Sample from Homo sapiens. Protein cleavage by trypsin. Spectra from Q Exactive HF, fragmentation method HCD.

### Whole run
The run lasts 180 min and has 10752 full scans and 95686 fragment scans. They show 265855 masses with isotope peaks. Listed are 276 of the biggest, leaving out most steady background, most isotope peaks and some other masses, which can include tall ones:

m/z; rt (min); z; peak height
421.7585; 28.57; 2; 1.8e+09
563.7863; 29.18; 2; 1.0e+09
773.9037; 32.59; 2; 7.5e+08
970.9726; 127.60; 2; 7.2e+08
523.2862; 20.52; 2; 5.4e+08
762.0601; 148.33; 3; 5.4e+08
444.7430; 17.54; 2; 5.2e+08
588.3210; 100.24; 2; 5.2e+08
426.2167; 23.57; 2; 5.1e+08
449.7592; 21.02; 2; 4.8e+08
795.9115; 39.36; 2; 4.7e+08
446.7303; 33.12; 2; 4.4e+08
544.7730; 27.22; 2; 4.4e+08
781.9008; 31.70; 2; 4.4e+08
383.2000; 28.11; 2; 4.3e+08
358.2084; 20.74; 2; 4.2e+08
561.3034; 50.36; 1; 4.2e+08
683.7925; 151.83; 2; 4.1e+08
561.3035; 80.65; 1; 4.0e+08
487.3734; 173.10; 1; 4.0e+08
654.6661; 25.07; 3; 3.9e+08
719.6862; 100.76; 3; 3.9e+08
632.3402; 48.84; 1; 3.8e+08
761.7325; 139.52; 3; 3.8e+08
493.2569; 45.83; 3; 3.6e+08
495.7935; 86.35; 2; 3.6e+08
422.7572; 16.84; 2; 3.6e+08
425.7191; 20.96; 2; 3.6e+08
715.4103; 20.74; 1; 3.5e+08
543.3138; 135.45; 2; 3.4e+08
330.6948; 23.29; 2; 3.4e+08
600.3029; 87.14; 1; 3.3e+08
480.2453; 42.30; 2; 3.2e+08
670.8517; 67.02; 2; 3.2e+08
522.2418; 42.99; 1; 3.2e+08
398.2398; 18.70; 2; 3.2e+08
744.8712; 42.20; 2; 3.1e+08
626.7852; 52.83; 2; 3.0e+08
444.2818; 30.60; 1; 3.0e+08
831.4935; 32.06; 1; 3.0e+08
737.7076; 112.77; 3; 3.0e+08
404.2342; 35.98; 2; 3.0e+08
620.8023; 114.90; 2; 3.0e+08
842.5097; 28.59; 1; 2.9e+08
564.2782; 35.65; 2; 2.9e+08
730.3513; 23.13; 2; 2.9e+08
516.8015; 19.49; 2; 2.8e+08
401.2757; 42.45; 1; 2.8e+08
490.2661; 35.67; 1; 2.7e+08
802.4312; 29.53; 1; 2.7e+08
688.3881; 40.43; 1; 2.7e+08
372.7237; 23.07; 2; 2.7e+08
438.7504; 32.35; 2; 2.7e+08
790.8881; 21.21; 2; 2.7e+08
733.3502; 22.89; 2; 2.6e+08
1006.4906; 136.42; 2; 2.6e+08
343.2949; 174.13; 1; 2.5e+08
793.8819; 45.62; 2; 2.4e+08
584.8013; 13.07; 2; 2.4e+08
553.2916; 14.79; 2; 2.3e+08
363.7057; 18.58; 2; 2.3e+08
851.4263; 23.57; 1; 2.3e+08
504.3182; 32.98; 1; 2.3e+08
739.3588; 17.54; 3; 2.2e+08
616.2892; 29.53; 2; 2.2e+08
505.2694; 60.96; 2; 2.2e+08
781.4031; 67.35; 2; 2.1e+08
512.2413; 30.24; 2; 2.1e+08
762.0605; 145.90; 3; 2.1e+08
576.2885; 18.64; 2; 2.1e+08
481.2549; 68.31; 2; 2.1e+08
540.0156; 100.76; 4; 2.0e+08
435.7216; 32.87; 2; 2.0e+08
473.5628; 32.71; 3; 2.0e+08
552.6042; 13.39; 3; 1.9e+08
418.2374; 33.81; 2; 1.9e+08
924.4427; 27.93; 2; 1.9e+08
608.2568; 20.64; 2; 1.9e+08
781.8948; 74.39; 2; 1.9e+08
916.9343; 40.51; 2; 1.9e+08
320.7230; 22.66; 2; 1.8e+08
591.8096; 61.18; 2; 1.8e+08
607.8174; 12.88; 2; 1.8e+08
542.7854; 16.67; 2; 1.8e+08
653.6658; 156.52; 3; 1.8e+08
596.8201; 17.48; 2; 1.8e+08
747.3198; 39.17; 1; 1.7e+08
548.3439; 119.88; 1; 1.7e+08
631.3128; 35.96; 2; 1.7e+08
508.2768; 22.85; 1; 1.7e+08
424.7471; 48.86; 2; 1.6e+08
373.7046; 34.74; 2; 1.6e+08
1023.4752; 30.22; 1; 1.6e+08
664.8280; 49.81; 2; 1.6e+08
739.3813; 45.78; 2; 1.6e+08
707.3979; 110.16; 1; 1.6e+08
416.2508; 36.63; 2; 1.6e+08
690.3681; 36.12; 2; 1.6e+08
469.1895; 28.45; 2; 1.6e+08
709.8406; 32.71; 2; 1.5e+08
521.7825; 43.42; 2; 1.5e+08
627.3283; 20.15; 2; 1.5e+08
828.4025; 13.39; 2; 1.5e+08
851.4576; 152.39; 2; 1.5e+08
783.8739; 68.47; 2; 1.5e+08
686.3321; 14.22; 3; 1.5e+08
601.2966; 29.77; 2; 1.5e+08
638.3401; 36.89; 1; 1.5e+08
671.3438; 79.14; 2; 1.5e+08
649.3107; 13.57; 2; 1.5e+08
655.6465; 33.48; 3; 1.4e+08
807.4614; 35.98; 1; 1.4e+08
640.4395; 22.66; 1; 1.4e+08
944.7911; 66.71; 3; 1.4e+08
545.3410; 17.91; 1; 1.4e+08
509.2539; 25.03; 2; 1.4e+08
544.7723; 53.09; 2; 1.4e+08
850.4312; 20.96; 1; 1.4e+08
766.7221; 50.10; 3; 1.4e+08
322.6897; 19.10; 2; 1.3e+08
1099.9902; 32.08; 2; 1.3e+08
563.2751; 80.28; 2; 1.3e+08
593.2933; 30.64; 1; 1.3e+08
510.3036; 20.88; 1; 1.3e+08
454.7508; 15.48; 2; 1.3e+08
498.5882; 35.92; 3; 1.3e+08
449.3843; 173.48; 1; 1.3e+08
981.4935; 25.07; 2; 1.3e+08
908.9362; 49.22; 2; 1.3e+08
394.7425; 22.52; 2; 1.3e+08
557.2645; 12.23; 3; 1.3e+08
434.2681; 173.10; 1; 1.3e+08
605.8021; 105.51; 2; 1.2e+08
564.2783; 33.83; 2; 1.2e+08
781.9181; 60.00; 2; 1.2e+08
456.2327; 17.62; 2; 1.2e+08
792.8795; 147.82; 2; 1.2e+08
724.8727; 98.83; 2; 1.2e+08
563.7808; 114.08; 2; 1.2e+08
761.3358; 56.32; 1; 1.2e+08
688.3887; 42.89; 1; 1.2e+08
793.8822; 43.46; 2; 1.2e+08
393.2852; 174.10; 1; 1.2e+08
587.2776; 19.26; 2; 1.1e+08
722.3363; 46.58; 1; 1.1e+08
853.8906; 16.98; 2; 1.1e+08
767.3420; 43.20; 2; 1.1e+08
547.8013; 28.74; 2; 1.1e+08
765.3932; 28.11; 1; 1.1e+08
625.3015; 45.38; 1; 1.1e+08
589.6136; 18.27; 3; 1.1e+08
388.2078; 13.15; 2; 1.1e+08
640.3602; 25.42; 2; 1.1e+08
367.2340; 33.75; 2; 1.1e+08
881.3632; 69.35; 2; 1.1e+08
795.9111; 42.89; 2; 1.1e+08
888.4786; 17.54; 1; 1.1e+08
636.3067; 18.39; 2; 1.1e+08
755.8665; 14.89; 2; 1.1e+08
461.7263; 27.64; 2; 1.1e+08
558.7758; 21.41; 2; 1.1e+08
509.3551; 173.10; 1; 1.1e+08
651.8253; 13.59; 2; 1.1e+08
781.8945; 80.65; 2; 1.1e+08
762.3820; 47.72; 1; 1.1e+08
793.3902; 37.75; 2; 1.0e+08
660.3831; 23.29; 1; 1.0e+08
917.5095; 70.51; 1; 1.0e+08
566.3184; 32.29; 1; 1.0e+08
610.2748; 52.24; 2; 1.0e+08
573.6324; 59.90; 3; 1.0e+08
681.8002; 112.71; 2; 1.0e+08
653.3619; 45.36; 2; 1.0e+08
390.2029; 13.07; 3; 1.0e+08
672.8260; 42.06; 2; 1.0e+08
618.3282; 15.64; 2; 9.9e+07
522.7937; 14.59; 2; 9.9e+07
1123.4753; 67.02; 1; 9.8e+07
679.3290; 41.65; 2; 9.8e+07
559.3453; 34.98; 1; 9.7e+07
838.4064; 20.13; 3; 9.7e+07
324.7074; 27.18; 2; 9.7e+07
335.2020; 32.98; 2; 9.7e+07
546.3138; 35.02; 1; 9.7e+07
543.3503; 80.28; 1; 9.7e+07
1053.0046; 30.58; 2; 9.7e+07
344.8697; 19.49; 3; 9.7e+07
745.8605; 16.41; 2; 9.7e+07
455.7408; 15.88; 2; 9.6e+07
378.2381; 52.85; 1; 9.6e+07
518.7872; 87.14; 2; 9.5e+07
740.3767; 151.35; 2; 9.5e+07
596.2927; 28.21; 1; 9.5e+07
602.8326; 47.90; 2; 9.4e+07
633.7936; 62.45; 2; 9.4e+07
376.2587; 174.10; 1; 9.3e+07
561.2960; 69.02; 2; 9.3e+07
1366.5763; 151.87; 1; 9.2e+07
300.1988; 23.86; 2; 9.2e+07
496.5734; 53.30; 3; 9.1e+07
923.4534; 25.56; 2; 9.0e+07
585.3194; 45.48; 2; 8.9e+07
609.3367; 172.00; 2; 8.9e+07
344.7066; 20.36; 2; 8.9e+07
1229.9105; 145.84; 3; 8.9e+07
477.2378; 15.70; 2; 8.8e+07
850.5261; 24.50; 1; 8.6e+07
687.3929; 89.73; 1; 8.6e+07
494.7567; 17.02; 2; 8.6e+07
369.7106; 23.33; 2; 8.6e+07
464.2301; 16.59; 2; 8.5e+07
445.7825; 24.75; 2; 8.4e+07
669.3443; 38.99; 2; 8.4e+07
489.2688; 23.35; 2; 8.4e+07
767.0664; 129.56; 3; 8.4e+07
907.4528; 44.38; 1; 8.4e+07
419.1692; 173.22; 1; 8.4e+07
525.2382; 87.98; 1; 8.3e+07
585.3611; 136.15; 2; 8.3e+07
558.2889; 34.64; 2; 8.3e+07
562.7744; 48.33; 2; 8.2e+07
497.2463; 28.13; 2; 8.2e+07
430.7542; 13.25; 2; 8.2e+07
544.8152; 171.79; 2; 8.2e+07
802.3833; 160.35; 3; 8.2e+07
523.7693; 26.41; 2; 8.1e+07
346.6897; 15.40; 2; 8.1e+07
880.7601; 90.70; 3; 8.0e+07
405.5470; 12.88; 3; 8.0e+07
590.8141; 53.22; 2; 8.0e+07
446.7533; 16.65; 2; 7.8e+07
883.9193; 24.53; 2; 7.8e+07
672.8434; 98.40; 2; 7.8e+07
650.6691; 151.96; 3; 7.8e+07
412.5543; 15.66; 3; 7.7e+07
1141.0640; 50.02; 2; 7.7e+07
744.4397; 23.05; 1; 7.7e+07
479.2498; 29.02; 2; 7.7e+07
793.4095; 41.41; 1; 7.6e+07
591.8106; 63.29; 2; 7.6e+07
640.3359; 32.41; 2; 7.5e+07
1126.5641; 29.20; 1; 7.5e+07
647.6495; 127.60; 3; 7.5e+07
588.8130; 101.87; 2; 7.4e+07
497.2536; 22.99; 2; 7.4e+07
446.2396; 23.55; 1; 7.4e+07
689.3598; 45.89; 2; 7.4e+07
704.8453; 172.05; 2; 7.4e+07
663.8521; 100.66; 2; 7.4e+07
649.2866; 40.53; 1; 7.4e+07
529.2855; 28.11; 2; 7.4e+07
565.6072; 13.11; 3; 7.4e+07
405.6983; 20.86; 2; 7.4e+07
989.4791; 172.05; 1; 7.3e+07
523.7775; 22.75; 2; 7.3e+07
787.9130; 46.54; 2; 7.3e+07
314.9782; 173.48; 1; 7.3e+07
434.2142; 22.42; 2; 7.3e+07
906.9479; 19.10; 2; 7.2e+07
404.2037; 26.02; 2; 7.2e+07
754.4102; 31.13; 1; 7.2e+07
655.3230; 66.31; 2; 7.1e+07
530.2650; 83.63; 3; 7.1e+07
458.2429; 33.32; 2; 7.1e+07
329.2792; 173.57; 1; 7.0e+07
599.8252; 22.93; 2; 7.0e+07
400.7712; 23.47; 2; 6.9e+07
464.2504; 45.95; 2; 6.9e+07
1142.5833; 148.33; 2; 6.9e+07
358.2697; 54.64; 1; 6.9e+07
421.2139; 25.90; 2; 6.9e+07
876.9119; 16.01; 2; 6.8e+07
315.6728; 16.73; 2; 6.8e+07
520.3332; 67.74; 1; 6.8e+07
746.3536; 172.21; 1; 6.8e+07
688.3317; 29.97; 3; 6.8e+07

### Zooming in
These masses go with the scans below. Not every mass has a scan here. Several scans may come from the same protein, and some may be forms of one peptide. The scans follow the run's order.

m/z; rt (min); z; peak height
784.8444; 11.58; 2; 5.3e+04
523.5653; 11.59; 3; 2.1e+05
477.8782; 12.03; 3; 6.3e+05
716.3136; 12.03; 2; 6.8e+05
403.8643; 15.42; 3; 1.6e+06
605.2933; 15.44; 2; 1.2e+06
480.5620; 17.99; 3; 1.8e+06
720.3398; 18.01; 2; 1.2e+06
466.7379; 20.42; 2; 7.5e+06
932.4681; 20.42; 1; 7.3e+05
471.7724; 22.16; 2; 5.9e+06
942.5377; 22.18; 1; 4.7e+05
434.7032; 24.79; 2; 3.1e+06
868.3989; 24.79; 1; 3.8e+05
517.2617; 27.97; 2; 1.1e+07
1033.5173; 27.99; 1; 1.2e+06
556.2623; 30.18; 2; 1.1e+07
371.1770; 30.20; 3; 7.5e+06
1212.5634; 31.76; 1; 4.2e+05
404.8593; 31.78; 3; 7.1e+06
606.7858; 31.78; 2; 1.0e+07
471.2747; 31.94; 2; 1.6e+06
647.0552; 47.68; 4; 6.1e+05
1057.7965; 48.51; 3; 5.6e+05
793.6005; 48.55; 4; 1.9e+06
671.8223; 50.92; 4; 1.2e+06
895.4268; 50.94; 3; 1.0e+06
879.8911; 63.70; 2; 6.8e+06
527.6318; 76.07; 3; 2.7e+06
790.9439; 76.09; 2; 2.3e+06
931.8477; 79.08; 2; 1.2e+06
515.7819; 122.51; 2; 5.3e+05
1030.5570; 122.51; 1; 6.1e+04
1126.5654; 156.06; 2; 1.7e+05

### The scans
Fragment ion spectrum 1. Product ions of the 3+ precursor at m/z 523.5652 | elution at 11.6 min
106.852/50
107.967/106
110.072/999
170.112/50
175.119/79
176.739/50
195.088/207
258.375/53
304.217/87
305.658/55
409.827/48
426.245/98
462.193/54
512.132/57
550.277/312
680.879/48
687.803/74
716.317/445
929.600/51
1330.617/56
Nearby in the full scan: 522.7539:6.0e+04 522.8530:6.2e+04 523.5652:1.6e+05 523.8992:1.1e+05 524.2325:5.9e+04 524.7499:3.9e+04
Best candidate: HGC(cam)DTNAAC(cam)RPGPR, 90%
Protein: Nidogen-1 (NID1, P14543)
Assignments:
- 110.07: imm. H
- 716.32: y13(2+)
- 550.28: y10(2+)
- 195.09: b2
- 426.25: y4
- 175.12: y1
- 687.80: y12(2+)

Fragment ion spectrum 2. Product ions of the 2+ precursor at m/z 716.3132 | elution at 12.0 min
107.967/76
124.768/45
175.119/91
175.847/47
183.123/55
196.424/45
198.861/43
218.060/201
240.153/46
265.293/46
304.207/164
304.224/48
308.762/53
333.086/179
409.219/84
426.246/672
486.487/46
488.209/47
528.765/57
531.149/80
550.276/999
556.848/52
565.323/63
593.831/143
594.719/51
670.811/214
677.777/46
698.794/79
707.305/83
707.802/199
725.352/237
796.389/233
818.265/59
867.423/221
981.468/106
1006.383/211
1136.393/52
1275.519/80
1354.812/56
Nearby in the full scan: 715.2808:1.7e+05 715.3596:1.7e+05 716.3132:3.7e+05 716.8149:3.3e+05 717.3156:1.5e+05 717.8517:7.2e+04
Compared with scan 1, the neutral mass is about 137.06 Da lighter. The peaks in common include scan 1's y1, y4 and y10(2+).
Best candidate: GC(cam)DTNAAC(cam)RPGPR, 85%
Protein: Nidogen-1 (NID1, P14543)
Assignments:
- 550.28: y10(2+)
- 426.25: y4
- 725.35: y6-NH3
- 796.39: y7-NH3
- 867.42: y8-NH3
- 1006.38: b9
- 218.06: b2
- 707.80: prec-NH3(2+)
- 333.09: b3
- 981.47: y9-NH3
- 175.12: y1
- 409.22: y4-NH3
- 707.31: prec-H2O(2+)
- 531.15: b5-NH3
- 565.32: y5-NH3

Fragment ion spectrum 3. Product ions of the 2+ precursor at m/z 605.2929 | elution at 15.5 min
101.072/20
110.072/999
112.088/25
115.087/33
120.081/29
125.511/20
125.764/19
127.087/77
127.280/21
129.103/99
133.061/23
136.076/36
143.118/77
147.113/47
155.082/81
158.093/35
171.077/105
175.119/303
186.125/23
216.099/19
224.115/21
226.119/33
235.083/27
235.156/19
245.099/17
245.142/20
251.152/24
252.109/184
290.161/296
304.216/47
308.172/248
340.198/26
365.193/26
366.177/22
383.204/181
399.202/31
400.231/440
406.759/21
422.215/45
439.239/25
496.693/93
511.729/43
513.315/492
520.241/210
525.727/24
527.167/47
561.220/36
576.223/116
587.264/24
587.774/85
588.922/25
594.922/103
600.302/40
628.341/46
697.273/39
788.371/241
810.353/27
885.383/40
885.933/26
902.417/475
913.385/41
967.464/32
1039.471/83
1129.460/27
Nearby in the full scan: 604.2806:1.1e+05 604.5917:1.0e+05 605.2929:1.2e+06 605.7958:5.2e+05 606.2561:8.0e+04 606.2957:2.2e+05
Best candidate: GLHNC(cam)DIPQR, 99%
Protein: Nidogen-1 (NID1, P14543)
Assignments:
- 110.07: imm. H
- 513.32: y4
- 902.42: y7
- 400.23: y3
- 175.12: y1
- 290.16: b3-H2O
- 308.17: b3
- 788.37: y6
- 520.24: y8(2+)
- 252.11: internal HN
- 383.20: y3-NH3
- 1039.47: y8
- 143.12: a2
- 527.17: internal HNC(cam)D
- 628.34: y5
- 422.22: b4
- 511.73: y8-NH3(2+)
- 885.38: y7-NH3
- 697.27: b6
- 158.09: y1-NH3
- 226.12: internal PQ
- 810.35: b7
- 365.19: internal LHN
- 112.09: imm. R-NH3
- 251.15: internal LH
- 224.12: internal HN-CO
- 101.07: imm. Q

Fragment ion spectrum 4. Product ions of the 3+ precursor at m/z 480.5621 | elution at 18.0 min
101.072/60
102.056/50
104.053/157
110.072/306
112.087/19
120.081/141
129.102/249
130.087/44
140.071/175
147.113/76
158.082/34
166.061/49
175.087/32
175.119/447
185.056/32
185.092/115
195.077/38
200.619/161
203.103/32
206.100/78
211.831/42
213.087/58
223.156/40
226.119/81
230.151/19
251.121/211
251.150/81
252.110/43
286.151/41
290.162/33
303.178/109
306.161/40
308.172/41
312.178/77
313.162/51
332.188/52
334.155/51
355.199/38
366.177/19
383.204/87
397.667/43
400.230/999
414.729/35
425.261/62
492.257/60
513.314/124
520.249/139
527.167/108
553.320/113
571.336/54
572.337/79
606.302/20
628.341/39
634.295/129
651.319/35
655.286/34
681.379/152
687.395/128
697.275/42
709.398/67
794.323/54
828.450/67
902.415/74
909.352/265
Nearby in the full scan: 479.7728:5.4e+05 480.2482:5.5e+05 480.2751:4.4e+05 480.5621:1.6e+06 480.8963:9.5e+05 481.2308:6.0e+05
Relative to scan 3, the neutral mass is about 230.09 Da heavier. Shared peaks include scan 3's y1, y3, y4, y5 and y7.
Best candidate: ETGLHNC(cam)DIPQR, 99%
Protein: Nidogen-1 (NID1, P14543)
Assignments:
- 400.23: y3
- 175.12: y1
- 110.07: imm. H
- 909.35: b8-H2O
- 200.62: y3(2+)
- 634.30: b6-H2O
- 513.31: y4
- 303.18: y2
- 527.17: internal HNC(cam)D
- 383.20: y3-NH3
- 226.12: internal PQ
- 251.15: internal LH
- 902.42: y7
- 101.07: imm. Q
- 213.09: b2-H2O
- 794.32: b7-H2O
- 102.06: a1
- 252.11: internal HN
- 397.67: b7-H2O(2+)
- 308.17: internal GLH
- 286.15: y2-NH3
- 306.16: y5-NH3(2+)
- 223.16: internal LH-CO
- 628.34: y5
- 203.10: a2
- 112.09: imm. R-NH3

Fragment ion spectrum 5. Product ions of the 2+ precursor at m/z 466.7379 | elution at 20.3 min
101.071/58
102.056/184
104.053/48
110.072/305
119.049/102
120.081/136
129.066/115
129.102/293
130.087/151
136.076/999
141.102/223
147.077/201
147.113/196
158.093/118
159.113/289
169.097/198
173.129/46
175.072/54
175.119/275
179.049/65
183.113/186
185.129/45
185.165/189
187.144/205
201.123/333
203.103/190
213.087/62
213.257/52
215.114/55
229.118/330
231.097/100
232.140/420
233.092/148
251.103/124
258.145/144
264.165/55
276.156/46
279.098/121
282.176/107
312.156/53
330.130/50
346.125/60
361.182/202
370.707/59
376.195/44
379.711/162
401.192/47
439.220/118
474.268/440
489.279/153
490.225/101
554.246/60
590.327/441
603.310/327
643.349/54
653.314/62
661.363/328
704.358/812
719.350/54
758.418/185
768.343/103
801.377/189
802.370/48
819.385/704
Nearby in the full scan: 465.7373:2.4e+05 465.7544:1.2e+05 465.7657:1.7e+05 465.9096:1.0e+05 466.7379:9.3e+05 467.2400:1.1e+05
Best candidate: IDTELEGR, 99%
Protein: Nidogen-1 (NID1, P14543)
Assignments:
- 704.36: y6
- 819.39: y7
- 474.27: y4
- 232.14: y2
- 201.12: a2
- 229.12: b2
- 603.31: y5
- 175.12: y1
- 361.18: y3
- 801.38: y7-H2O
- 102.06: imm. E
- 158.09: y1-NH3
- 346.13: internal DTE
- 215.11: y2-NH3
- 312.16: b3-H2O
- 401.19: y7-H2O(2+)

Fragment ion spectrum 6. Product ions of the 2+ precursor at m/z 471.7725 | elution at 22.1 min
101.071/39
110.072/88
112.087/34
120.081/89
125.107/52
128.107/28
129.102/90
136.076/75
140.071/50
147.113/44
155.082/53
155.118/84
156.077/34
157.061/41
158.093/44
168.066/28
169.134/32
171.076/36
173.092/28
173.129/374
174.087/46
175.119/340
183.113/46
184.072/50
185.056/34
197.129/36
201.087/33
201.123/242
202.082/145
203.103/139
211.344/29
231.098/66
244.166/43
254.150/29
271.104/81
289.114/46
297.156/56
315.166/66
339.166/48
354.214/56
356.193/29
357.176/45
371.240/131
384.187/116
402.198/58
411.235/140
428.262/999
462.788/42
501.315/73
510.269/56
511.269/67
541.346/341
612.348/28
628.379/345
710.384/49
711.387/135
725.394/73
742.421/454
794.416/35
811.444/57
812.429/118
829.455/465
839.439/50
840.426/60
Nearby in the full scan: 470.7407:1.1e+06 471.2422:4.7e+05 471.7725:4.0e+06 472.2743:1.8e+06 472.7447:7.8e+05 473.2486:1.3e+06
Best candidate: LSNSIGPVR, 99%
Protein: Nidogen-1 (NID1, P14543)
Assignments:
- 428.26: y4
- 829.46: y8
- 742.42: y7
- 173.13: a2
- 628.38: y6
- 541.35: y5
- 175.12: y1
- 201.12: b2
- 202.08: internal SN
- 411.24: y4-NH3
- 371.24: y3
- 812.43: y8-NH3
- 384.19: b4-H2O
- 271.10: internal SNS-H2O
- 725.39: y7-NH3
- 315.17: b3
- 402.20: b4
- 811.44: y8-H2O
- 354.21: y3-NH3
- 297.16: b3-H2O
- 155.08: internal GP
- 184.07: internal SN-H2O
- 289.11: internal SNS
- 183.11: b2-H2O
- 174.09: internal SN-CO
- 158.09: y1-NH3
- 197.13: internal PV
- 112.09: imm. R-NH3
- 169.13: internal PV-CO
- 254.15: internal GPV

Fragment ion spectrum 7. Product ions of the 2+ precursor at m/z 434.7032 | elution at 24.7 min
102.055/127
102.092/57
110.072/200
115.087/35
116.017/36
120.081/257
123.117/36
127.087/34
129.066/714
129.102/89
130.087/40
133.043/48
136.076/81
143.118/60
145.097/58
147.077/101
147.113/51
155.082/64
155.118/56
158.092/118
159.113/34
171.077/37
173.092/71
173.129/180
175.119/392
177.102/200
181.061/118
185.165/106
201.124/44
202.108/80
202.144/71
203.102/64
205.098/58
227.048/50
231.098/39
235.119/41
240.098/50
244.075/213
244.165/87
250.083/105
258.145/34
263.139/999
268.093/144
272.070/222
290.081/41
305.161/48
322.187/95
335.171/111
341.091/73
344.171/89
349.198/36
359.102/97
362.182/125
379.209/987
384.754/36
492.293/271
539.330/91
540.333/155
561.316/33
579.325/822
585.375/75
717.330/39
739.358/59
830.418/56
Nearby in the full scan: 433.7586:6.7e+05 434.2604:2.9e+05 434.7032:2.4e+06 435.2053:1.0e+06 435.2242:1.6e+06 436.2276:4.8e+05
Best candidate: EC(cam)SIGFR, 99%
Protein: Nidogen-1 (NID1, P14543)
Assignments:
- 379.21: y3
- 579.33: y5
- 175.12: y1
- 492.29: y4
- 120.08: imm. F
- 272.07: b2-H2O
- 177.10: internal GF-CO
- 173.13: internal SI-CO
- 102.06: a1
- 362.18: y3-NH3
- 158.09: y1-NH3
- 359.10: b3-H2O
- 322.19: y2
- 739.36: y6
- 205.10: internal GF
- 133.04: imm. C(cam)
- 305.16: y2-NH3
- 201.12: internal SI
- 290.08: b2
- 258.15: internal SIG
- 561.32: y5-H2O

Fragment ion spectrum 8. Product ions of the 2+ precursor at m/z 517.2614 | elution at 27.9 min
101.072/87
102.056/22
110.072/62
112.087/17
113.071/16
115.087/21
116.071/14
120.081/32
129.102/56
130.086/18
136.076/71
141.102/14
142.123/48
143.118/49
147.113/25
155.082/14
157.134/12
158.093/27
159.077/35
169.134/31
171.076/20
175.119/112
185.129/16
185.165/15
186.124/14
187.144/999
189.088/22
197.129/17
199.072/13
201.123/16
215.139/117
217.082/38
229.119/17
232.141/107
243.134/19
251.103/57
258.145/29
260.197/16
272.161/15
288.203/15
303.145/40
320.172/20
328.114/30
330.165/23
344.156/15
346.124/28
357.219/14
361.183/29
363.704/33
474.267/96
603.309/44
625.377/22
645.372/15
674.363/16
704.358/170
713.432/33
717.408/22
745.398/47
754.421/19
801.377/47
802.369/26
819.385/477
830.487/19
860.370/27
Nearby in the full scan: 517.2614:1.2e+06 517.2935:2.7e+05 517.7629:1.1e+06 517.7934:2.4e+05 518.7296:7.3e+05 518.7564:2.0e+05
Compared with scan 5, this peptide measures about 101.05 Da heavier. Shared peaks include scan 5's y1, y2, y3, y4, y5, y6 and y7. Moved by the same mass: scan 5's b2 to 330.17 (b3 here).
Best candidate: TIDTELEGR, 99%
Protein: Nidogen-1 (NID1, P14543)
Assignments:
- 187.14: a2
- 819.39: y7
- 704.36: y6
- 215.14: b2
- 175.12: y1
- 232.14: y2
- 474.27: y4
- 801.38: y7-H2O
- 603.31: y5
- 217.08: internal DT
- 328.11: internal DTE-H2O
- 361.18: y3
- 346.12: internal DTE
- 158.09: y1-NH3
- 330.17: b3
- 102.06: imm. E
- 189.09: internal DT-CO
- 243.13: internal EL
- 112.09: imm. R-NH3
- 229.12: internal ID
- 197.13: b2-H2O
- 201.12: internal ID-CO
- 344.16: y3-NH3
- 199.07: internal DT-H2O

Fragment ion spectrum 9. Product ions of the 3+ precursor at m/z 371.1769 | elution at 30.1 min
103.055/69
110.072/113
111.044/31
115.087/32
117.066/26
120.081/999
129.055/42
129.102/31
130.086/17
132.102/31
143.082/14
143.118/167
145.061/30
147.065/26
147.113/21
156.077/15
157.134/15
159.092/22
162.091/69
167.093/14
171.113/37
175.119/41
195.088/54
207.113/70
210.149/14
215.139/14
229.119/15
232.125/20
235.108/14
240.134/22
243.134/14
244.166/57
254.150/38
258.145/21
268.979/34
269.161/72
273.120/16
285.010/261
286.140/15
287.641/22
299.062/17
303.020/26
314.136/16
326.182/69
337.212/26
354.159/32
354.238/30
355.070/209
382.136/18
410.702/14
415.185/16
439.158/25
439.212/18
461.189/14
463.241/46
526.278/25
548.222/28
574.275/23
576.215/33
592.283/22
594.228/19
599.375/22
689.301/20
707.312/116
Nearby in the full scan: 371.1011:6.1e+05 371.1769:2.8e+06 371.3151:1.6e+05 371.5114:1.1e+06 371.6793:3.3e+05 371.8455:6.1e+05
Best candidate: FSGIDEHGHL, 99%
Protein: Nidogen-1 (NID1, P14543)
Assignments:
- 120.08: imm. F
- 143.12: internal GI-CO
- 707.31: y6
- 110.07: imm. H
- 269.16: y2
- 207.11: a2
- 326.18: y3
- 195.09: internal HG
- 463.24: y4
- 171.11: internal GI
- 354.16: y6(2+)
- 132.10: y1
- 145.06: internal SG
- 117.07: internal SG-CO
- 439.16: internal DEHG
- 574.28: y5-H2O
- 592.28: y5
- 287.64: y5-H2O(2+)
- 240.13: internal SGI-H2O
- 258.15: internal SGI
- 232.13: y4(2+)
- 689.30: y6-H2O
- 439.21: y8(2+)
- 382.14: internal DEH
- 415.19: internal GIDE
- 229.12: internal ID
- 286.14: internal GID
- 461.19: internal EHGH
- 167.09: internal HG-CO
- 410.70: y7(2+)
- 235.11: b2

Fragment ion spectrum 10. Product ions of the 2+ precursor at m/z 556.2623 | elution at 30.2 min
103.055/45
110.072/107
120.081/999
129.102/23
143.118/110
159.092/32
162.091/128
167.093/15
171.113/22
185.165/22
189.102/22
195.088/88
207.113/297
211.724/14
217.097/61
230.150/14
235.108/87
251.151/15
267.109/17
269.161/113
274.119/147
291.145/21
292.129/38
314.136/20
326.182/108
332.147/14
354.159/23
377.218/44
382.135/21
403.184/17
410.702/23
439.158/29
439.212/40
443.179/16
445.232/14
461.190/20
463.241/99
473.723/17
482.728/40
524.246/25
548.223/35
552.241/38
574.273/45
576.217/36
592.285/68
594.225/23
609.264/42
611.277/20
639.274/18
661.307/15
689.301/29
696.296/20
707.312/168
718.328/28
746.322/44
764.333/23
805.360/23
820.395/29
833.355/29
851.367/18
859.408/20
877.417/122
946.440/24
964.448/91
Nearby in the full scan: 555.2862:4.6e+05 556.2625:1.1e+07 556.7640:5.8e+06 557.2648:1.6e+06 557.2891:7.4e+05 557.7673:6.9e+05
Same neutral mass as scan 9, in a different charge state and at about the same time. Recurring here: that scan's y2, y3, y4, y5, y6, y6(2+), y7(2+) and y8(2+).
Best candidate: FSGIDEHGHL, 99%
Protein: Nidogen-1 (NID1, P14543)
Assignments:
- 120.08: imm. F
- 207.11: a2
- 707.31: y6
- 274.12: b3-H2O
- 877.42: y8
- 269.16: y2
- 143.12: internal GI-CO
- 326.18: y3
- 110.07: imm. H
- 463.24: y4
- 964.45: y9
- 195.09: internal HG
- 235.11: b2
- 592.29: y5
- 217.10: b2-H2O
- 574.27: y5-H2O
- 482.73: y9(2+)
- 439.21: y8(2+)
- 292.13: b3
- 820.40: y7
- 689.30: y6-H2O
- 439.16: internal DEHG
- 946.44: y9-H2O
- 354.16: y6(2+)
- 410.70: y7(2+)
- 171.11: internal GI
- 382.14: internal DEH
- 859.41: y8-H2O
- 461.19: internal EHGH
- 267.11: internal EH
- 473.72: y9-H2O(2+)
- 251.15: y2-H2O
- 167.09: internal HG-CO
- 445.23: y4-H2O
- 332.15: internal HGH

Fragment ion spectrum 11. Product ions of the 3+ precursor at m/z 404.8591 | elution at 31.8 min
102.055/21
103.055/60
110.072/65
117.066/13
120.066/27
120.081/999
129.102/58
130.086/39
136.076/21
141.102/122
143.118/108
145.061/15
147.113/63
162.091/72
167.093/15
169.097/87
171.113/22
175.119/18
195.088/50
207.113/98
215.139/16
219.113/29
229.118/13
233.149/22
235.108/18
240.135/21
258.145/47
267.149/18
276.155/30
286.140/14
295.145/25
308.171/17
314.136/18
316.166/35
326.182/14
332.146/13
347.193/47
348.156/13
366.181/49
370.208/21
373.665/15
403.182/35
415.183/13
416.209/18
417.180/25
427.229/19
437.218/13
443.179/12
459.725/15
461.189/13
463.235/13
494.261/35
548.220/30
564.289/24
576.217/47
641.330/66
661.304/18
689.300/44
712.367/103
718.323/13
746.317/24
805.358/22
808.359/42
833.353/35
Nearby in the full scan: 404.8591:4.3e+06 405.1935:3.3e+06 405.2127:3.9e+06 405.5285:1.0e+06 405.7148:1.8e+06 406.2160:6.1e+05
Relative to scan 10, the neutral mass is about 101.05 Da heavier. Recurring here: scan 10's b2. Shifted by that mass: scan 10's y2 to 370.21 (y3 here), y3 to 427.23 (y4 here), y4 to 564.29 (y5 here), y6 to 808.36 (y7 here).
Best candidate: FSGIDEHGHLT, 90%
Protein: Nidogen-1 (NID1, P14543)
Assignments:
- 120.08: imm. F
- 143.12: internal GI-CO
- 207.11: a2
- 110.07: imm. H
- 195.09: internal HG
- 258.15: internal SGI
- 808.36: y7
- 120.07: y1
- 564.29: y5
- 233.15: y2
- 171.11: internal GI
- 102.06: y1-H2O
- 370.21: y3
- 240.14: internal SGI-H2O
- 427.23: y4
- 235.11: b2
- 308.17: internal GHL
- 215.14: y2-H2O
- 145.06: internal SG
- 167.09: internal HG-CO
- 286.14: internal GID
- 415.18: internal GIDE
- 229.12: internal ID
- 117.07: internal SG-CO
- 332.15: internal HGH
- 461.19: internal EHGH

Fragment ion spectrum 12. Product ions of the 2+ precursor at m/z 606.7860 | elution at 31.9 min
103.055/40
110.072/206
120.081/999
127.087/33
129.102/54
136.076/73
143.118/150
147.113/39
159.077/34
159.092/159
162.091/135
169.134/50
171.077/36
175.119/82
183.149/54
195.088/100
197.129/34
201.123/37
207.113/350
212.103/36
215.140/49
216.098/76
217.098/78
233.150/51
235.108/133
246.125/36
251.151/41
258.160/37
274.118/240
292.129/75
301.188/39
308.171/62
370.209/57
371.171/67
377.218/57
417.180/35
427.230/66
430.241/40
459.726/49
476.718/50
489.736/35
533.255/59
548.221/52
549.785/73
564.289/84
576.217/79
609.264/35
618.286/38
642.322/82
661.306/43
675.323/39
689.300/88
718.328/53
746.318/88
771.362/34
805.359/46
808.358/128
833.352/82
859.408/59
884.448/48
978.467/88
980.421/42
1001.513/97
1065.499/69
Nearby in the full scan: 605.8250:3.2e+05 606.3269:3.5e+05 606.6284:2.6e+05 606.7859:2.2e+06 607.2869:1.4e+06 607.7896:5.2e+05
Same neutral mass as scan 11, in a different charge state and at about the same time. The peaks in common include scan 11's b2, y2, y3, y4, y5 and y7.
Best candidate: FSGIDEHGHLT, 99%
Protein: Nidogen-1 (NID1, P14543)
Assignments:
- 120.08: imm. F
- 207.11: a2
- 274.12: b3-H2O
- 110.07: imm. H
- 235.11: b2
- 808.36: y7
- 195.09: internal HG
- 978.47: y9
- 564.29: y5
- 217.10: b2-H2O
- 292.13: b3
- 1065.50: y10
- 427.23: y4
- 308.17: internal GHL
- 533.26: y10(2+)
- 370.21: y3
- 233.15: y2
- 215.14: y2-H2O
- 980.42: b9
- 251.15: internal HL
- 675.32: y6-H2O
- 489.74: y9(2+)

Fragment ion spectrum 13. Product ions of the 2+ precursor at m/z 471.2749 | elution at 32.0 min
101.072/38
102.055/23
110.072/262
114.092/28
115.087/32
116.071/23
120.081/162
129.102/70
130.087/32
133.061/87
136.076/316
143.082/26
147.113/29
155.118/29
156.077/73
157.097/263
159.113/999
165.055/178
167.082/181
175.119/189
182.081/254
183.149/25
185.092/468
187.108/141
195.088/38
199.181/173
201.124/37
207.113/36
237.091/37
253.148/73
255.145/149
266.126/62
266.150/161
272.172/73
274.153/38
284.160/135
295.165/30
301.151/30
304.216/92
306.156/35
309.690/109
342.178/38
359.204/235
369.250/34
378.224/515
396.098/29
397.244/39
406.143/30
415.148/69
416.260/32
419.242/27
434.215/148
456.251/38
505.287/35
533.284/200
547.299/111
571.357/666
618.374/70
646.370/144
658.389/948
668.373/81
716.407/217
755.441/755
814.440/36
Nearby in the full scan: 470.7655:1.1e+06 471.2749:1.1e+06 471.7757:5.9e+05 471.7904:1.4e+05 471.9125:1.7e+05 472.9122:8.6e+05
Best candidate: SVPSVLSPR, 99%
Protein: Nidogen-1 (NID1, P14543)
Assignments:
- 159.11: a2
- 658.39: y6
- 755.44: y7
- 571.36: y5
- 378.22: y7(2+)
- 185.09: internal PS
- 157.10: internal PS-CO
- 359.20: y3
- 175.12: y1
- 167.08: internal PS-H2O
- 266.15: b3-H2O
- 255.15: y2-NH3
- 187.11: b2
- 284.16: b3
- 272.17: y2
- 397.24: internal PSVL
- 342.18: y3-NH3
- 201.12: internal LS
- 419.24: y8-NH3(2+)

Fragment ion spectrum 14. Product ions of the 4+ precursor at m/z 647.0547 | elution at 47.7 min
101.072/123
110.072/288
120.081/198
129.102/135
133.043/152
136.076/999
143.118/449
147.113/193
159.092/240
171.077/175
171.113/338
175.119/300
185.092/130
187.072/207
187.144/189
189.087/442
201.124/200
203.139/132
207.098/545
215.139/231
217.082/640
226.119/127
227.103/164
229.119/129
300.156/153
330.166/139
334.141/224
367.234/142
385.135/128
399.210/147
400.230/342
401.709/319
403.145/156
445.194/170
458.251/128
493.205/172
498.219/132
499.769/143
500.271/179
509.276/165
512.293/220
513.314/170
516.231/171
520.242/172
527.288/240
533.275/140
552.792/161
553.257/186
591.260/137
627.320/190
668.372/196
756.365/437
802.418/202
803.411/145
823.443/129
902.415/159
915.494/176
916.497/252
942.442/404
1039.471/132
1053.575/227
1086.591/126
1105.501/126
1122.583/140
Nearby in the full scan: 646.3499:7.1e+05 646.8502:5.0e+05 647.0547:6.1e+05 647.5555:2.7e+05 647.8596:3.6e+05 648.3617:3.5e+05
Against scan 4, the neutral mass is about 1145.53 Da heavier. Recurring here: that scan's y1, y3, y4 and y7.
Best candidate: VDQRPINYC(cam)ETGLHNC(cam)DIPQR, 90%
Protein: Nidogen-1 (NID1, P14543)
Assignments:
- 136.08: imm. Y
- 400.23: y3
- 175.12: y1
- 110.07: imm. H
- 520.24: y8(2+)
- 513.31: y4
- 902.42: y7
- 133.04: imm. C(cam)
- 1039.47: y8
- 823.44: b7
- 101.07: imm. Q

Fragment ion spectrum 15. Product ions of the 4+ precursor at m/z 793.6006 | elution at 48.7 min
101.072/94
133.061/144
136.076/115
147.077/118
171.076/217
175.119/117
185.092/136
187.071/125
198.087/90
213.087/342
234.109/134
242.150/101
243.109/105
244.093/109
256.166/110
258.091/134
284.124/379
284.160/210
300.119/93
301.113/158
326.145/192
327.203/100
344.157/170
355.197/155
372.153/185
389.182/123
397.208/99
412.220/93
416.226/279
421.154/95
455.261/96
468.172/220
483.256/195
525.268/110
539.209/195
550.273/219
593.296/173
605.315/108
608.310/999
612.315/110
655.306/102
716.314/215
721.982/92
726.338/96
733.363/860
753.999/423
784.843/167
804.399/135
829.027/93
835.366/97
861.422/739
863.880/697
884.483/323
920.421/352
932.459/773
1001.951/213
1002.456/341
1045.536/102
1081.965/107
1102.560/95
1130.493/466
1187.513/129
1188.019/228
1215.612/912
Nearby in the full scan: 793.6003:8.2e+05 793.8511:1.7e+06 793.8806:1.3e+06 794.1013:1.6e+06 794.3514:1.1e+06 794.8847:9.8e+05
Against scan 1, this peptide measures about 1602.70 Da heavier. Recurring here: that scan's y1, y10(2+) and y13(2+).
Best candidate: EGSPDALQNPC(cam)YIGTHGC(cam)DTNAAC(cam)RPGPR, 90%
Protein: Nidogen-1 (NID1, P14543)
Assignments:
- 863.88: y16(2+)
- 1130.49: y20(2+)
- 754.00: y20(3+)
- 284.12: internal PDA
- 920.42: y17(2+)
- 1002.46: y18(2+) isotope
- 1188.02: y21(2+) isotope
- 468.17: b5-H2O
- 550.27: y10(2+)
- 716.31: y13(2+)
- 1001.95: y18(2+)
- 539.21: b6-H2O
- 784.84: y14(2+)
- 1187.51: y21(2+)
- 187.07: b2
- 175.12: y1
- 136.08: imm. Y
- 525.27: internal PDALQ
- 1081.97: y19(2+)
- 397.21: internal PDAL
- 835.37: y15(2+)
- 421.15: internal PC(cam)Y
- 101.07: imm. Q
- 300.12: internal SPD

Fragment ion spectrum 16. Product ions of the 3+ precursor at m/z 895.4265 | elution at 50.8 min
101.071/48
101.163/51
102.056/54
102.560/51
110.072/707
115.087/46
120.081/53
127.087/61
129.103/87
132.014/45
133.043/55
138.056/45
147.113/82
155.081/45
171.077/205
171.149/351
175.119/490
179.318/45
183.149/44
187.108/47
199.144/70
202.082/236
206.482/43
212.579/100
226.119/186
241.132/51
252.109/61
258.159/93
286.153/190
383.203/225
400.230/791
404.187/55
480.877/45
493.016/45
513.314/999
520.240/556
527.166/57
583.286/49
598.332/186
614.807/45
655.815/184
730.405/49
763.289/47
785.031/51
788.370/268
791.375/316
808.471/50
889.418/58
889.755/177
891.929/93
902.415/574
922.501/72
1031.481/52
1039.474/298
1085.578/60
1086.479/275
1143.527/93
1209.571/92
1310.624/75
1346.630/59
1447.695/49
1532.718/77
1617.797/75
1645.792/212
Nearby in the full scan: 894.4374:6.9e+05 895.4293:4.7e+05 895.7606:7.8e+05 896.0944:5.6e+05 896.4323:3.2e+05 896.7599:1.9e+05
Relative to scan 14, the neutral mass is about 99.07 Da heavier. Shared peaks include scan 14's y1, y3, y4, y7, y8 and y8(2+). Shifted by that mass: scan 14's b7 to 922.50 (b8 here).
Best candidate: VVDQRPINYC(cam)ETGLHNC(cam)DIPQR, 99%
Protein: Nidogen-1 (NID1, P14543)
Assignments:
- 513.31: y4
- 400.23: y3
- 110.07: imm. H
- 902.42: y7
- 520.24: y8(2+)
- 175.12: y1
- 171.15: a2
- 1039.47: y8
- 1086.48: b18(2+)
- 788.37: y6
- 383.20: y3-NH3
- 1645.79: b14
- 286.15: y2-NH3
- 598.33: b5
- 226.12: internal PQ
- 655.82: y11(2+)
- 889.76: prec-NH3(3+)
- 891.93: b15(2+)
- 1209.57: y10
- 1532.72: b13
- 1310.62: y11
- 1617.80: a14
- 922.50: b8
- 199.14: b2
- 252.11: internal HN
- 1085.58: b9
- 889.42: prec-H2O(3+)
- 527.17: internal HNC(cam)D
- 133.04: imm. C(cam)
- 102.06: imm. E
- 808.47: b7
- 101.07: imm. Q

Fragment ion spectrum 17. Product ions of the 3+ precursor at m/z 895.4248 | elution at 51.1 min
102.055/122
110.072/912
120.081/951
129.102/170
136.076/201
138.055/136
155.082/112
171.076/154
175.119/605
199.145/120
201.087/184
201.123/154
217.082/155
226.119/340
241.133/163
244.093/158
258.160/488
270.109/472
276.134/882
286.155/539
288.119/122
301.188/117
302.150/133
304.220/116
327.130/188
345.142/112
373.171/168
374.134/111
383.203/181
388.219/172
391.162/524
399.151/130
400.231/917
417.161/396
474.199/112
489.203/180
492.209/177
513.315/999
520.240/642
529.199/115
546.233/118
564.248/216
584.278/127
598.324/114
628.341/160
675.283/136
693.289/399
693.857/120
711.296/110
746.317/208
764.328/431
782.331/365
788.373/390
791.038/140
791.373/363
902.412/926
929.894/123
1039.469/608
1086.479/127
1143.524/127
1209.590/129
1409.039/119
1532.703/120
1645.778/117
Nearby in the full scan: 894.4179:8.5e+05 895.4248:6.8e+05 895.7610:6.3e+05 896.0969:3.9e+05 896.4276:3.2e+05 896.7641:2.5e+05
Same precursor as scan 16 and at about the same time. Shared peaks include that scan's y1, y3, y4, y6, y7, y8, y8(2+) and y10.
Best candidate: VVDQRPINYC(cam)ETGLHNC(cam)DIPQR, 99%
Protein: Nidogen-1 (NID1, P14543)
Assignments:
- 513.32: y4
- 902.41: y7
- 400.23: y3
- 110.07: imm. H
- 520.24: y8(2+)
- 1039.47: y8
- 175.12: y1
- 286.16: y2-NH3
- 270.11: internal ETG-H2O
- 788.37: y6
- 791.37: y19(3+) isotope
- 226.12: internal PQ
- 136.08: imm. Y
- 383.20: y3-NH3
- 628.34: y5
- 244.09: internal DQ
- 791.04: y19(3+)
- 1209.59: y10
- 1086.48: b18(2+)
- 929.89: y15-H2O(2+)
- 102.06: imm. E
- 288.12: internal ETG
- 199.15: b2
- 1532.70: b13
- 1645.78: b14
- 598.32: b5

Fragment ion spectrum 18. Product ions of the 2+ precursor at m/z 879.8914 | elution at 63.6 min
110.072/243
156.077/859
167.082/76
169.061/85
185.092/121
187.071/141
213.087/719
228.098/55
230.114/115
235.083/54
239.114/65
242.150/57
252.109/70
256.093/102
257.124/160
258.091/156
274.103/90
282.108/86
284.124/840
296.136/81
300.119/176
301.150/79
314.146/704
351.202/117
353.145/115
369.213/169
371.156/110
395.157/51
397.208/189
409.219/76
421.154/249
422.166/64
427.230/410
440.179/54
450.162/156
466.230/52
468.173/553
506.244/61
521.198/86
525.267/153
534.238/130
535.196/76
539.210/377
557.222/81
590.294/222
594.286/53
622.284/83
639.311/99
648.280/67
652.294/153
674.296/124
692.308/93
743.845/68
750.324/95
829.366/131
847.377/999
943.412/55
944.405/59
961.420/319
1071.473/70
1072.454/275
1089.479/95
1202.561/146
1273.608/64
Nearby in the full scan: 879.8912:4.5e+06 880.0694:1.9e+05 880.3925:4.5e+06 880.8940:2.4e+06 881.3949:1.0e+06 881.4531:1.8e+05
Best candidate: EGSPDALQNPC(cam)YIGTH, 99%
Protein: Nidogen-1 (NID1, P14543)
Assignments:
- 847.38: y7
- 156.08: y1
- 284.12: internal PDA
- 213.09: internal PD
- 314.15: y3
- 468.17: b5-H2O
- 427.23: y4
- 539.21: b6-H2O
- 961.42: y8
- 1072.45: y9-NH3
- 421.15: internal PC(cam)Y
- 110.07: imm. H
- 590.29: y5
- 397.21: internal PDAL
- 300.12: internal SPD
- 257.12: y2
- 258.09: internal PC(cam)
- 525.27: internal PDALQ
- 652.29: b7-H2O
- 1202.56: y10
- 187.07: b2
- 829.37: y7-H2O
- 534.24: internal PC(cam)YI
- 185.09: internal SP
- 353.15: b4-H2O
- 371.16: b4
- 256.09: b3-H2O
- 639.31: internal PDALQN
- 1089.48: y9
- 750.32: y6
- 692.31: internal PC(cam)YIGT
- 274.10: b3
- 282.11: internal SPD-H2O
- 169.06: b2-H2O
- 557.22: b6
- 296.14: y3-H2O
- 167.08: internal SP-H2O
- 409.22: y4-H2O
- 535.20: internal NPC(cam)Y
- 1071.47: y9-H2O
- 239.11: y2-H2O
- 1273.61: y11
- 242.15: internal LQ
- 943.41: y8-H2O

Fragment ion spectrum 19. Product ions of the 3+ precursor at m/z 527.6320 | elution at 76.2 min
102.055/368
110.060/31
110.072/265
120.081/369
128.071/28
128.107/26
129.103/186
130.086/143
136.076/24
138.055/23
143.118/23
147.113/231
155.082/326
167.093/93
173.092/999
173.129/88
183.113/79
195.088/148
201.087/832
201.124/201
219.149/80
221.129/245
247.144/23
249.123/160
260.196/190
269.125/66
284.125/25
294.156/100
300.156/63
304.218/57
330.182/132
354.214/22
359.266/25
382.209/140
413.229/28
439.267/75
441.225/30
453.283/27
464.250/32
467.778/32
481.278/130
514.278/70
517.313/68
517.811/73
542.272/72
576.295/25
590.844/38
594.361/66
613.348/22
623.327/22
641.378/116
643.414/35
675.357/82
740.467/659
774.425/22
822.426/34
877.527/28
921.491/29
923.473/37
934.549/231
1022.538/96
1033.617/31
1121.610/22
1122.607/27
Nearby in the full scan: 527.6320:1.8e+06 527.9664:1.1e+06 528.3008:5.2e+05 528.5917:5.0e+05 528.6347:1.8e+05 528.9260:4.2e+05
Best candidate: AEVTFVGHPGNLVIK, 99%
Protein: Nidogen-1 (NID1, P14543)
Assignments:
- 173.09: a2
- 201.09: b2
- 740.47: y7
- 120.08: imm. F
- 102.06: imm. E
- 155.08: internal PG
- 110.07: imm. H
- 221.13: internal TF-CO
- 934.55: y9
- 147.11: y1
- 201.12: internal VT
- 260.20: y2
- 129.10: y1-H2O
- 249.12: internal TF
- 195.09: internal GH
- 130.09: y1-NH3
- 382.21: internal PGNL
- 481.28: internal PGNLV
- 294.16: internal VGH
- 167.09: internal GH-CO
- 173.13: internal VT-CO
- 219.15: internal FV-CO
- 183.11: internal VT-H2O
- 439.27: y8(2+)
- 517.81: y10(2+) isotope
- 517.31: y10(2+)
- 269.13: internal PGN
- 594.36: internal PGNLVI
- 300.16: b3
- 590.84: y11(2+)
- 643.41: y6
- 467.78: y9(2+)
- 1033.62: y10
- 441.23: internal FVGH
- 877.53: y8
- 359.27: y3
- 247.14: internal FV

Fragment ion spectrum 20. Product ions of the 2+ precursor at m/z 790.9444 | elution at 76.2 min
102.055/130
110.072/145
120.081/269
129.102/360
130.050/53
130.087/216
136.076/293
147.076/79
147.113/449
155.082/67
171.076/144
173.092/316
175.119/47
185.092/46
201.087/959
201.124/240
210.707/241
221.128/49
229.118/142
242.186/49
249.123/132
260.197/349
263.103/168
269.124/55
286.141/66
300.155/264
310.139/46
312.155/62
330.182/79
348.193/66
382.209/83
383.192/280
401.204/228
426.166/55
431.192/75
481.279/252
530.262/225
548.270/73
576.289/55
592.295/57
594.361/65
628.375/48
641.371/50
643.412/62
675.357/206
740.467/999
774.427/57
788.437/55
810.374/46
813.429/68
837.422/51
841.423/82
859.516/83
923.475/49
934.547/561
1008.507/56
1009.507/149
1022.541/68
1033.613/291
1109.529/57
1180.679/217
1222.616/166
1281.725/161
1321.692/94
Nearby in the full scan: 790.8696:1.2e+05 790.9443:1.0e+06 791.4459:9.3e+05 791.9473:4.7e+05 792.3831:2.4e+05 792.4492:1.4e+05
The same neutral mass as scan 19, at another charge and at about the same time. Recurring here: scan 19's b2, b3, y1, y2, y6, y7, y9 and y10.
Best candidate: AEVTFVGHPGNLVIK, 99%
Protein: Nidogen-1 (NID1, P14543)
Assignments:
- 740.47: y7
- 201.09: b2
- 934.55: y9
- 147.11: y1
- 129.10: y1-H2O
- 260.20: y2
- 173.09: a2
- 1033.61: y10
- 383.19: b4-H2O
- 120.08: imm. F
- 300.16: b3
- 481.28: internal PGNLV
- 201.12: internal VT
- 401.20: b4
- 530.26: b5-H2O
- 1180.68: y11
- 130.09: y1-NH3
- 1222.62: b12
- 1281.73: y12
- 110.07: imm. H
- 229.12: internal EV
- 249.12: internal TF
- 102.06: imm. E
- 1321.69: b13
- 382.21: internal PGNL
- 841.42: b8
- 330.18: internal VTF-H2O
- 548.27: b5
- 813.43: a8
- 155.08: internal PG
- 348.19: internal VTF
- 594.36: internal PGNLVI
- 643.41: y6
- 1109.53: b11
- 269.12: internal PGN
- 641.37: y12(2+)
- 242.19: y2-H2O
- 221.13: internal TF-CO

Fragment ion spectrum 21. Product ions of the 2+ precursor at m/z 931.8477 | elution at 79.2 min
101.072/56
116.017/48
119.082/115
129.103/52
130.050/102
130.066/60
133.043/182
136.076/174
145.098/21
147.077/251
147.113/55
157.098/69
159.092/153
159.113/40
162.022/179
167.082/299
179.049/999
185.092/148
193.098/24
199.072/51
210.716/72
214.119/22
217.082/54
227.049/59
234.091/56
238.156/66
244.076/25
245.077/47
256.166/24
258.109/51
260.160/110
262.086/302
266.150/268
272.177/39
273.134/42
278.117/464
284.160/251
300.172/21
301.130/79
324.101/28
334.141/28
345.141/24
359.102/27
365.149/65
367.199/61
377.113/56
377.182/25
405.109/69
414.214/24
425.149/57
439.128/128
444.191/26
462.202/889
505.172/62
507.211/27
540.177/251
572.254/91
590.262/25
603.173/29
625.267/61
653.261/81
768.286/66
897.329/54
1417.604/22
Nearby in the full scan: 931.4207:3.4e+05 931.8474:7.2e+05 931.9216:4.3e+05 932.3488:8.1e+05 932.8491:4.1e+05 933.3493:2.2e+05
Best candidate: TC(cam)YDIDEC(cam)SEQPSVC(cam), 99%
Protein: Nidogen-1 (NID1, P14543)
Assignments:
- 179.05: y1
- 462.20: y4
- 278.12: y2
- 262.09: b2
- 167.08: internal PS-H2O
- 266.15: internal PSV-H2O
- 284.16: internal PSV
- 540.18: b4
- 133.04: imm. C(cam)
- 136.08: imm. Y
- 185.09: internal PS
- 439.13: internal C(cam)YD
- 572.25: y5-H2O
- 653.26: b5
- 405.11: internal DEC(cam)
- 157.10: internal PS-CO
- 768.29: b6
- 365.15: y3
- 505.17: internal C(cam)SEQ
- 625.27: a5
- 425.15: b3
- 101.07: imm. Q
- 234.09: a2
- 377.11: internal EC(cam)S
- 897.33: b7
- 217.08: internal SE
- 199.07: internal SE-H2O
- 258.11: internal EQ
- 245.08: internal DE
- 324.10: internal C(cam)Y
- 359.10: internal EC(cam)S-H2O
- 507.21: internal YDID
- 444.19: y4-H2O
- 244.08: b2-H2O
- 590.26: y5
- 345.14: internal SEQ

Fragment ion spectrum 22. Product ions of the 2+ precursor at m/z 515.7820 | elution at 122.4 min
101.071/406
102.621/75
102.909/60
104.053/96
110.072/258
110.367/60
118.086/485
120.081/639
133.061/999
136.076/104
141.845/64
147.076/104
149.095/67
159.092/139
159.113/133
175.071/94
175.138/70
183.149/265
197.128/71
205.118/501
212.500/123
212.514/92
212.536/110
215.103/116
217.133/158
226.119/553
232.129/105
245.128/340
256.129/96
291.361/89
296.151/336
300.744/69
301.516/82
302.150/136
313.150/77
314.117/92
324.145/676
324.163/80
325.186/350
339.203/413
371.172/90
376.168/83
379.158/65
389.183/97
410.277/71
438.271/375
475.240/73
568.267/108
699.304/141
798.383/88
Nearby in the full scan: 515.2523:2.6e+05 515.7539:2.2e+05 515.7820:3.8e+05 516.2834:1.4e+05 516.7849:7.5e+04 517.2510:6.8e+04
Best candidate: VPQIPFGSSV, 99%
Protein: Nidogen-1 (NID1, P14543)
Assignments:
- 120.08: imm. F
- 205.12: y2
- 118.09: y1
- 339.20: internal PQI
- 101.07: imm. Q
- 438.27: b4
- 325.19: b3
- 302.15: internal PFG
- 389.18: internal PFGS
- 410.28: a4
- 197.13: b2
- 379.16: internal FGSS

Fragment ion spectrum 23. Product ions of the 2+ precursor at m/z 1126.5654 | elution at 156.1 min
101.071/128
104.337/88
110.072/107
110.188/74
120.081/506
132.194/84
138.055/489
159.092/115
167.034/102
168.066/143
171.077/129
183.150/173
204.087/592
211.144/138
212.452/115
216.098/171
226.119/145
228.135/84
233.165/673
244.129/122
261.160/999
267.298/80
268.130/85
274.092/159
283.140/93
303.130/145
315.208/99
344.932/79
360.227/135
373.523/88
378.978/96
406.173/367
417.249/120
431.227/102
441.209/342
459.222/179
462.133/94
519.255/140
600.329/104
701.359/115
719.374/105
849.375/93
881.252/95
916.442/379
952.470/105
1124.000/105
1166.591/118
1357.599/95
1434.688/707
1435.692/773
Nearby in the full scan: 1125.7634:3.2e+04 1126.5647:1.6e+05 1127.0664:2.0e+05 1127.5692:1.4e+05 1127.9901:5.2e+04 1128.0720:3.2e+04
Best candidate: IFVGSSQVPIVFENTDLHSY, 90%
Protein: Nidogen-1 (NID1, P14543)
Assignments:
- 261.16: b2
- 1435.69: y12 isotope
- 1434.69: y12
- 233.17: a2
- 120.08: imm. F
- 406.17: y3
- 226.12: internal VGS-H2O
- 303.13: internal SSQ
- 519.26: y4
- 360.23: b3
- 101.07: imm. Q
- 244.13: internal VGS
- 417.25: b4
- 701.36: b7-H2O
- 110.07: imm. H
- 719.37: b7
- 849.38: y7

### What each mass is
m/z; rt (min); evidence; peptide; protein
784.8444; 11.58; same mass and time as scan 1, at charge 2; HGC(cam)DTNAAC(cam)RPGPR; NID1
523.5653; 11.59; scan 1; HGC(cam)DTNAAC(cam)RPGPR; NID1
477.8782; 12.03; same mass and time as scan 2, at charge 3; GC(cam)DTNAAC(cam)RPGPR; NID1
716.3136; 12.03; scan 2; GC(cam)DTNAAC(cam)RPGPR; NID1
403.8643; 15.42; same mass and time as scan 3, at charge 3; GLHNC(cam)DIPQR; NID1
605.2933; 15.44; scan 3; GLHNC(cam)DIPQR; NID1
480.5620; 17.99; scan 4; ETGLHNC(cam)DIPQR; NID1
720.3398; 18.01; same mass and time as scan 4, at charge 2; ETGLHNC(cam)DIPQR; NID1
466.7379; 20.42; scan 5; IDTELEGR; NID1
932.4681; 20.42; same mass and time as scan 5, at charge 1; IDTELEGR; NID1
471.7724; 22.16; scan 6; LSNSIGPVR; NID1
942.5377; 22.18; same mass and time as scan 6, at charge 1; LSNSIGPVR; NID1
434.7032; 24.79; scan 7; EC(cam)SIGFR; NID1
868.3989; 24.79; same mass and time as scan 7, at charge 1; EC(cam)SIGFR; NID1
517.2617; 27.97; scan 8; TIDTELEGR; NID1
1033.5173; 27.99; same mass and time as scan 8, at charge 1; TIDTELEGR; NID1
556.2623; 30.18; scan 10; FSGIDEHGHL; NID1
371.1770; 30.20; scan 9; FSGIDEHGHL; NID1
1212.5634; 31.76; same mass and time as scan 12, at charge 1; FSGIDEHGHLT; NID1
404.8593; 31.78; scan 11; FSGIDEHGHLT; NID1
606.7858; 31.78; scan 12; FSGIDEHGHLT; NID1
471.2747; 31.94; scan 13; SVPSVLSPR; NID1
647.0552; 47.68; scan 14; VDQRPINYC(cam)ETGLHNC(cam)DIPQR; NID1
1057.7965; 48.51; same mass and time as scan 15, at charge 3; EGSPDALQNPC(cam)YIGTHGC(cam)DTNAAC(cam)RPGPR; NID1
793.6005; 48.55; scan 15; EGSPDALQNPC(cam)YIGTHGC(cam)DTNAAC(cam)RPGPR; NID1
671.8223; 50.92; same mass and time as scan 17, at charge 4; VVDQRPINYC(cam)ETGLHNC(cam)DIPQR; NID1
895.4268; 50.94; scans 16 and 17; VVDQRPINYC(cam)ETGLHNC(cam)DIPQR; NID1
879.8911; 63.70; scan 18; EGSPDALQNPC(cam)YIGTH; NID1
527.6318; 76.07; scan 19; AEVTFVGHPGNLVIK; NID1
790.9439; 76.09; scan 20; AEVTFVGHPGNLVIK; NID1
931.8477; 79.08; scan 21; TC(cam)YDIDEC(cam)SEQPSVC(cam); NID1
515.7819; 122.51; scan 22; VPQIPFGSSV; NID1
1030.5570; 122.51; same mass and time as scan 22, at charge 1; VPQIPFGSSV; NID1
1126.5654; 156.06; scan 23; IFVGSSQVPIVFENTDLHSY; NID1

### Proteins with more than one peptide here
- Scans 1, 2, 3, 4, 5, 6, 7, 8, 9, 10, 11, 12, 13, 14, 15, 16, 17, 18, 19, 20, 21, 22 and 23: 19 peptides of Nidogen-1 (NID1, P14543). These scans cover residues 327-335, 442-461, 520-534, 537-565, 653-690, 696-702, 707-721 and 753-774 of its 1247 residues.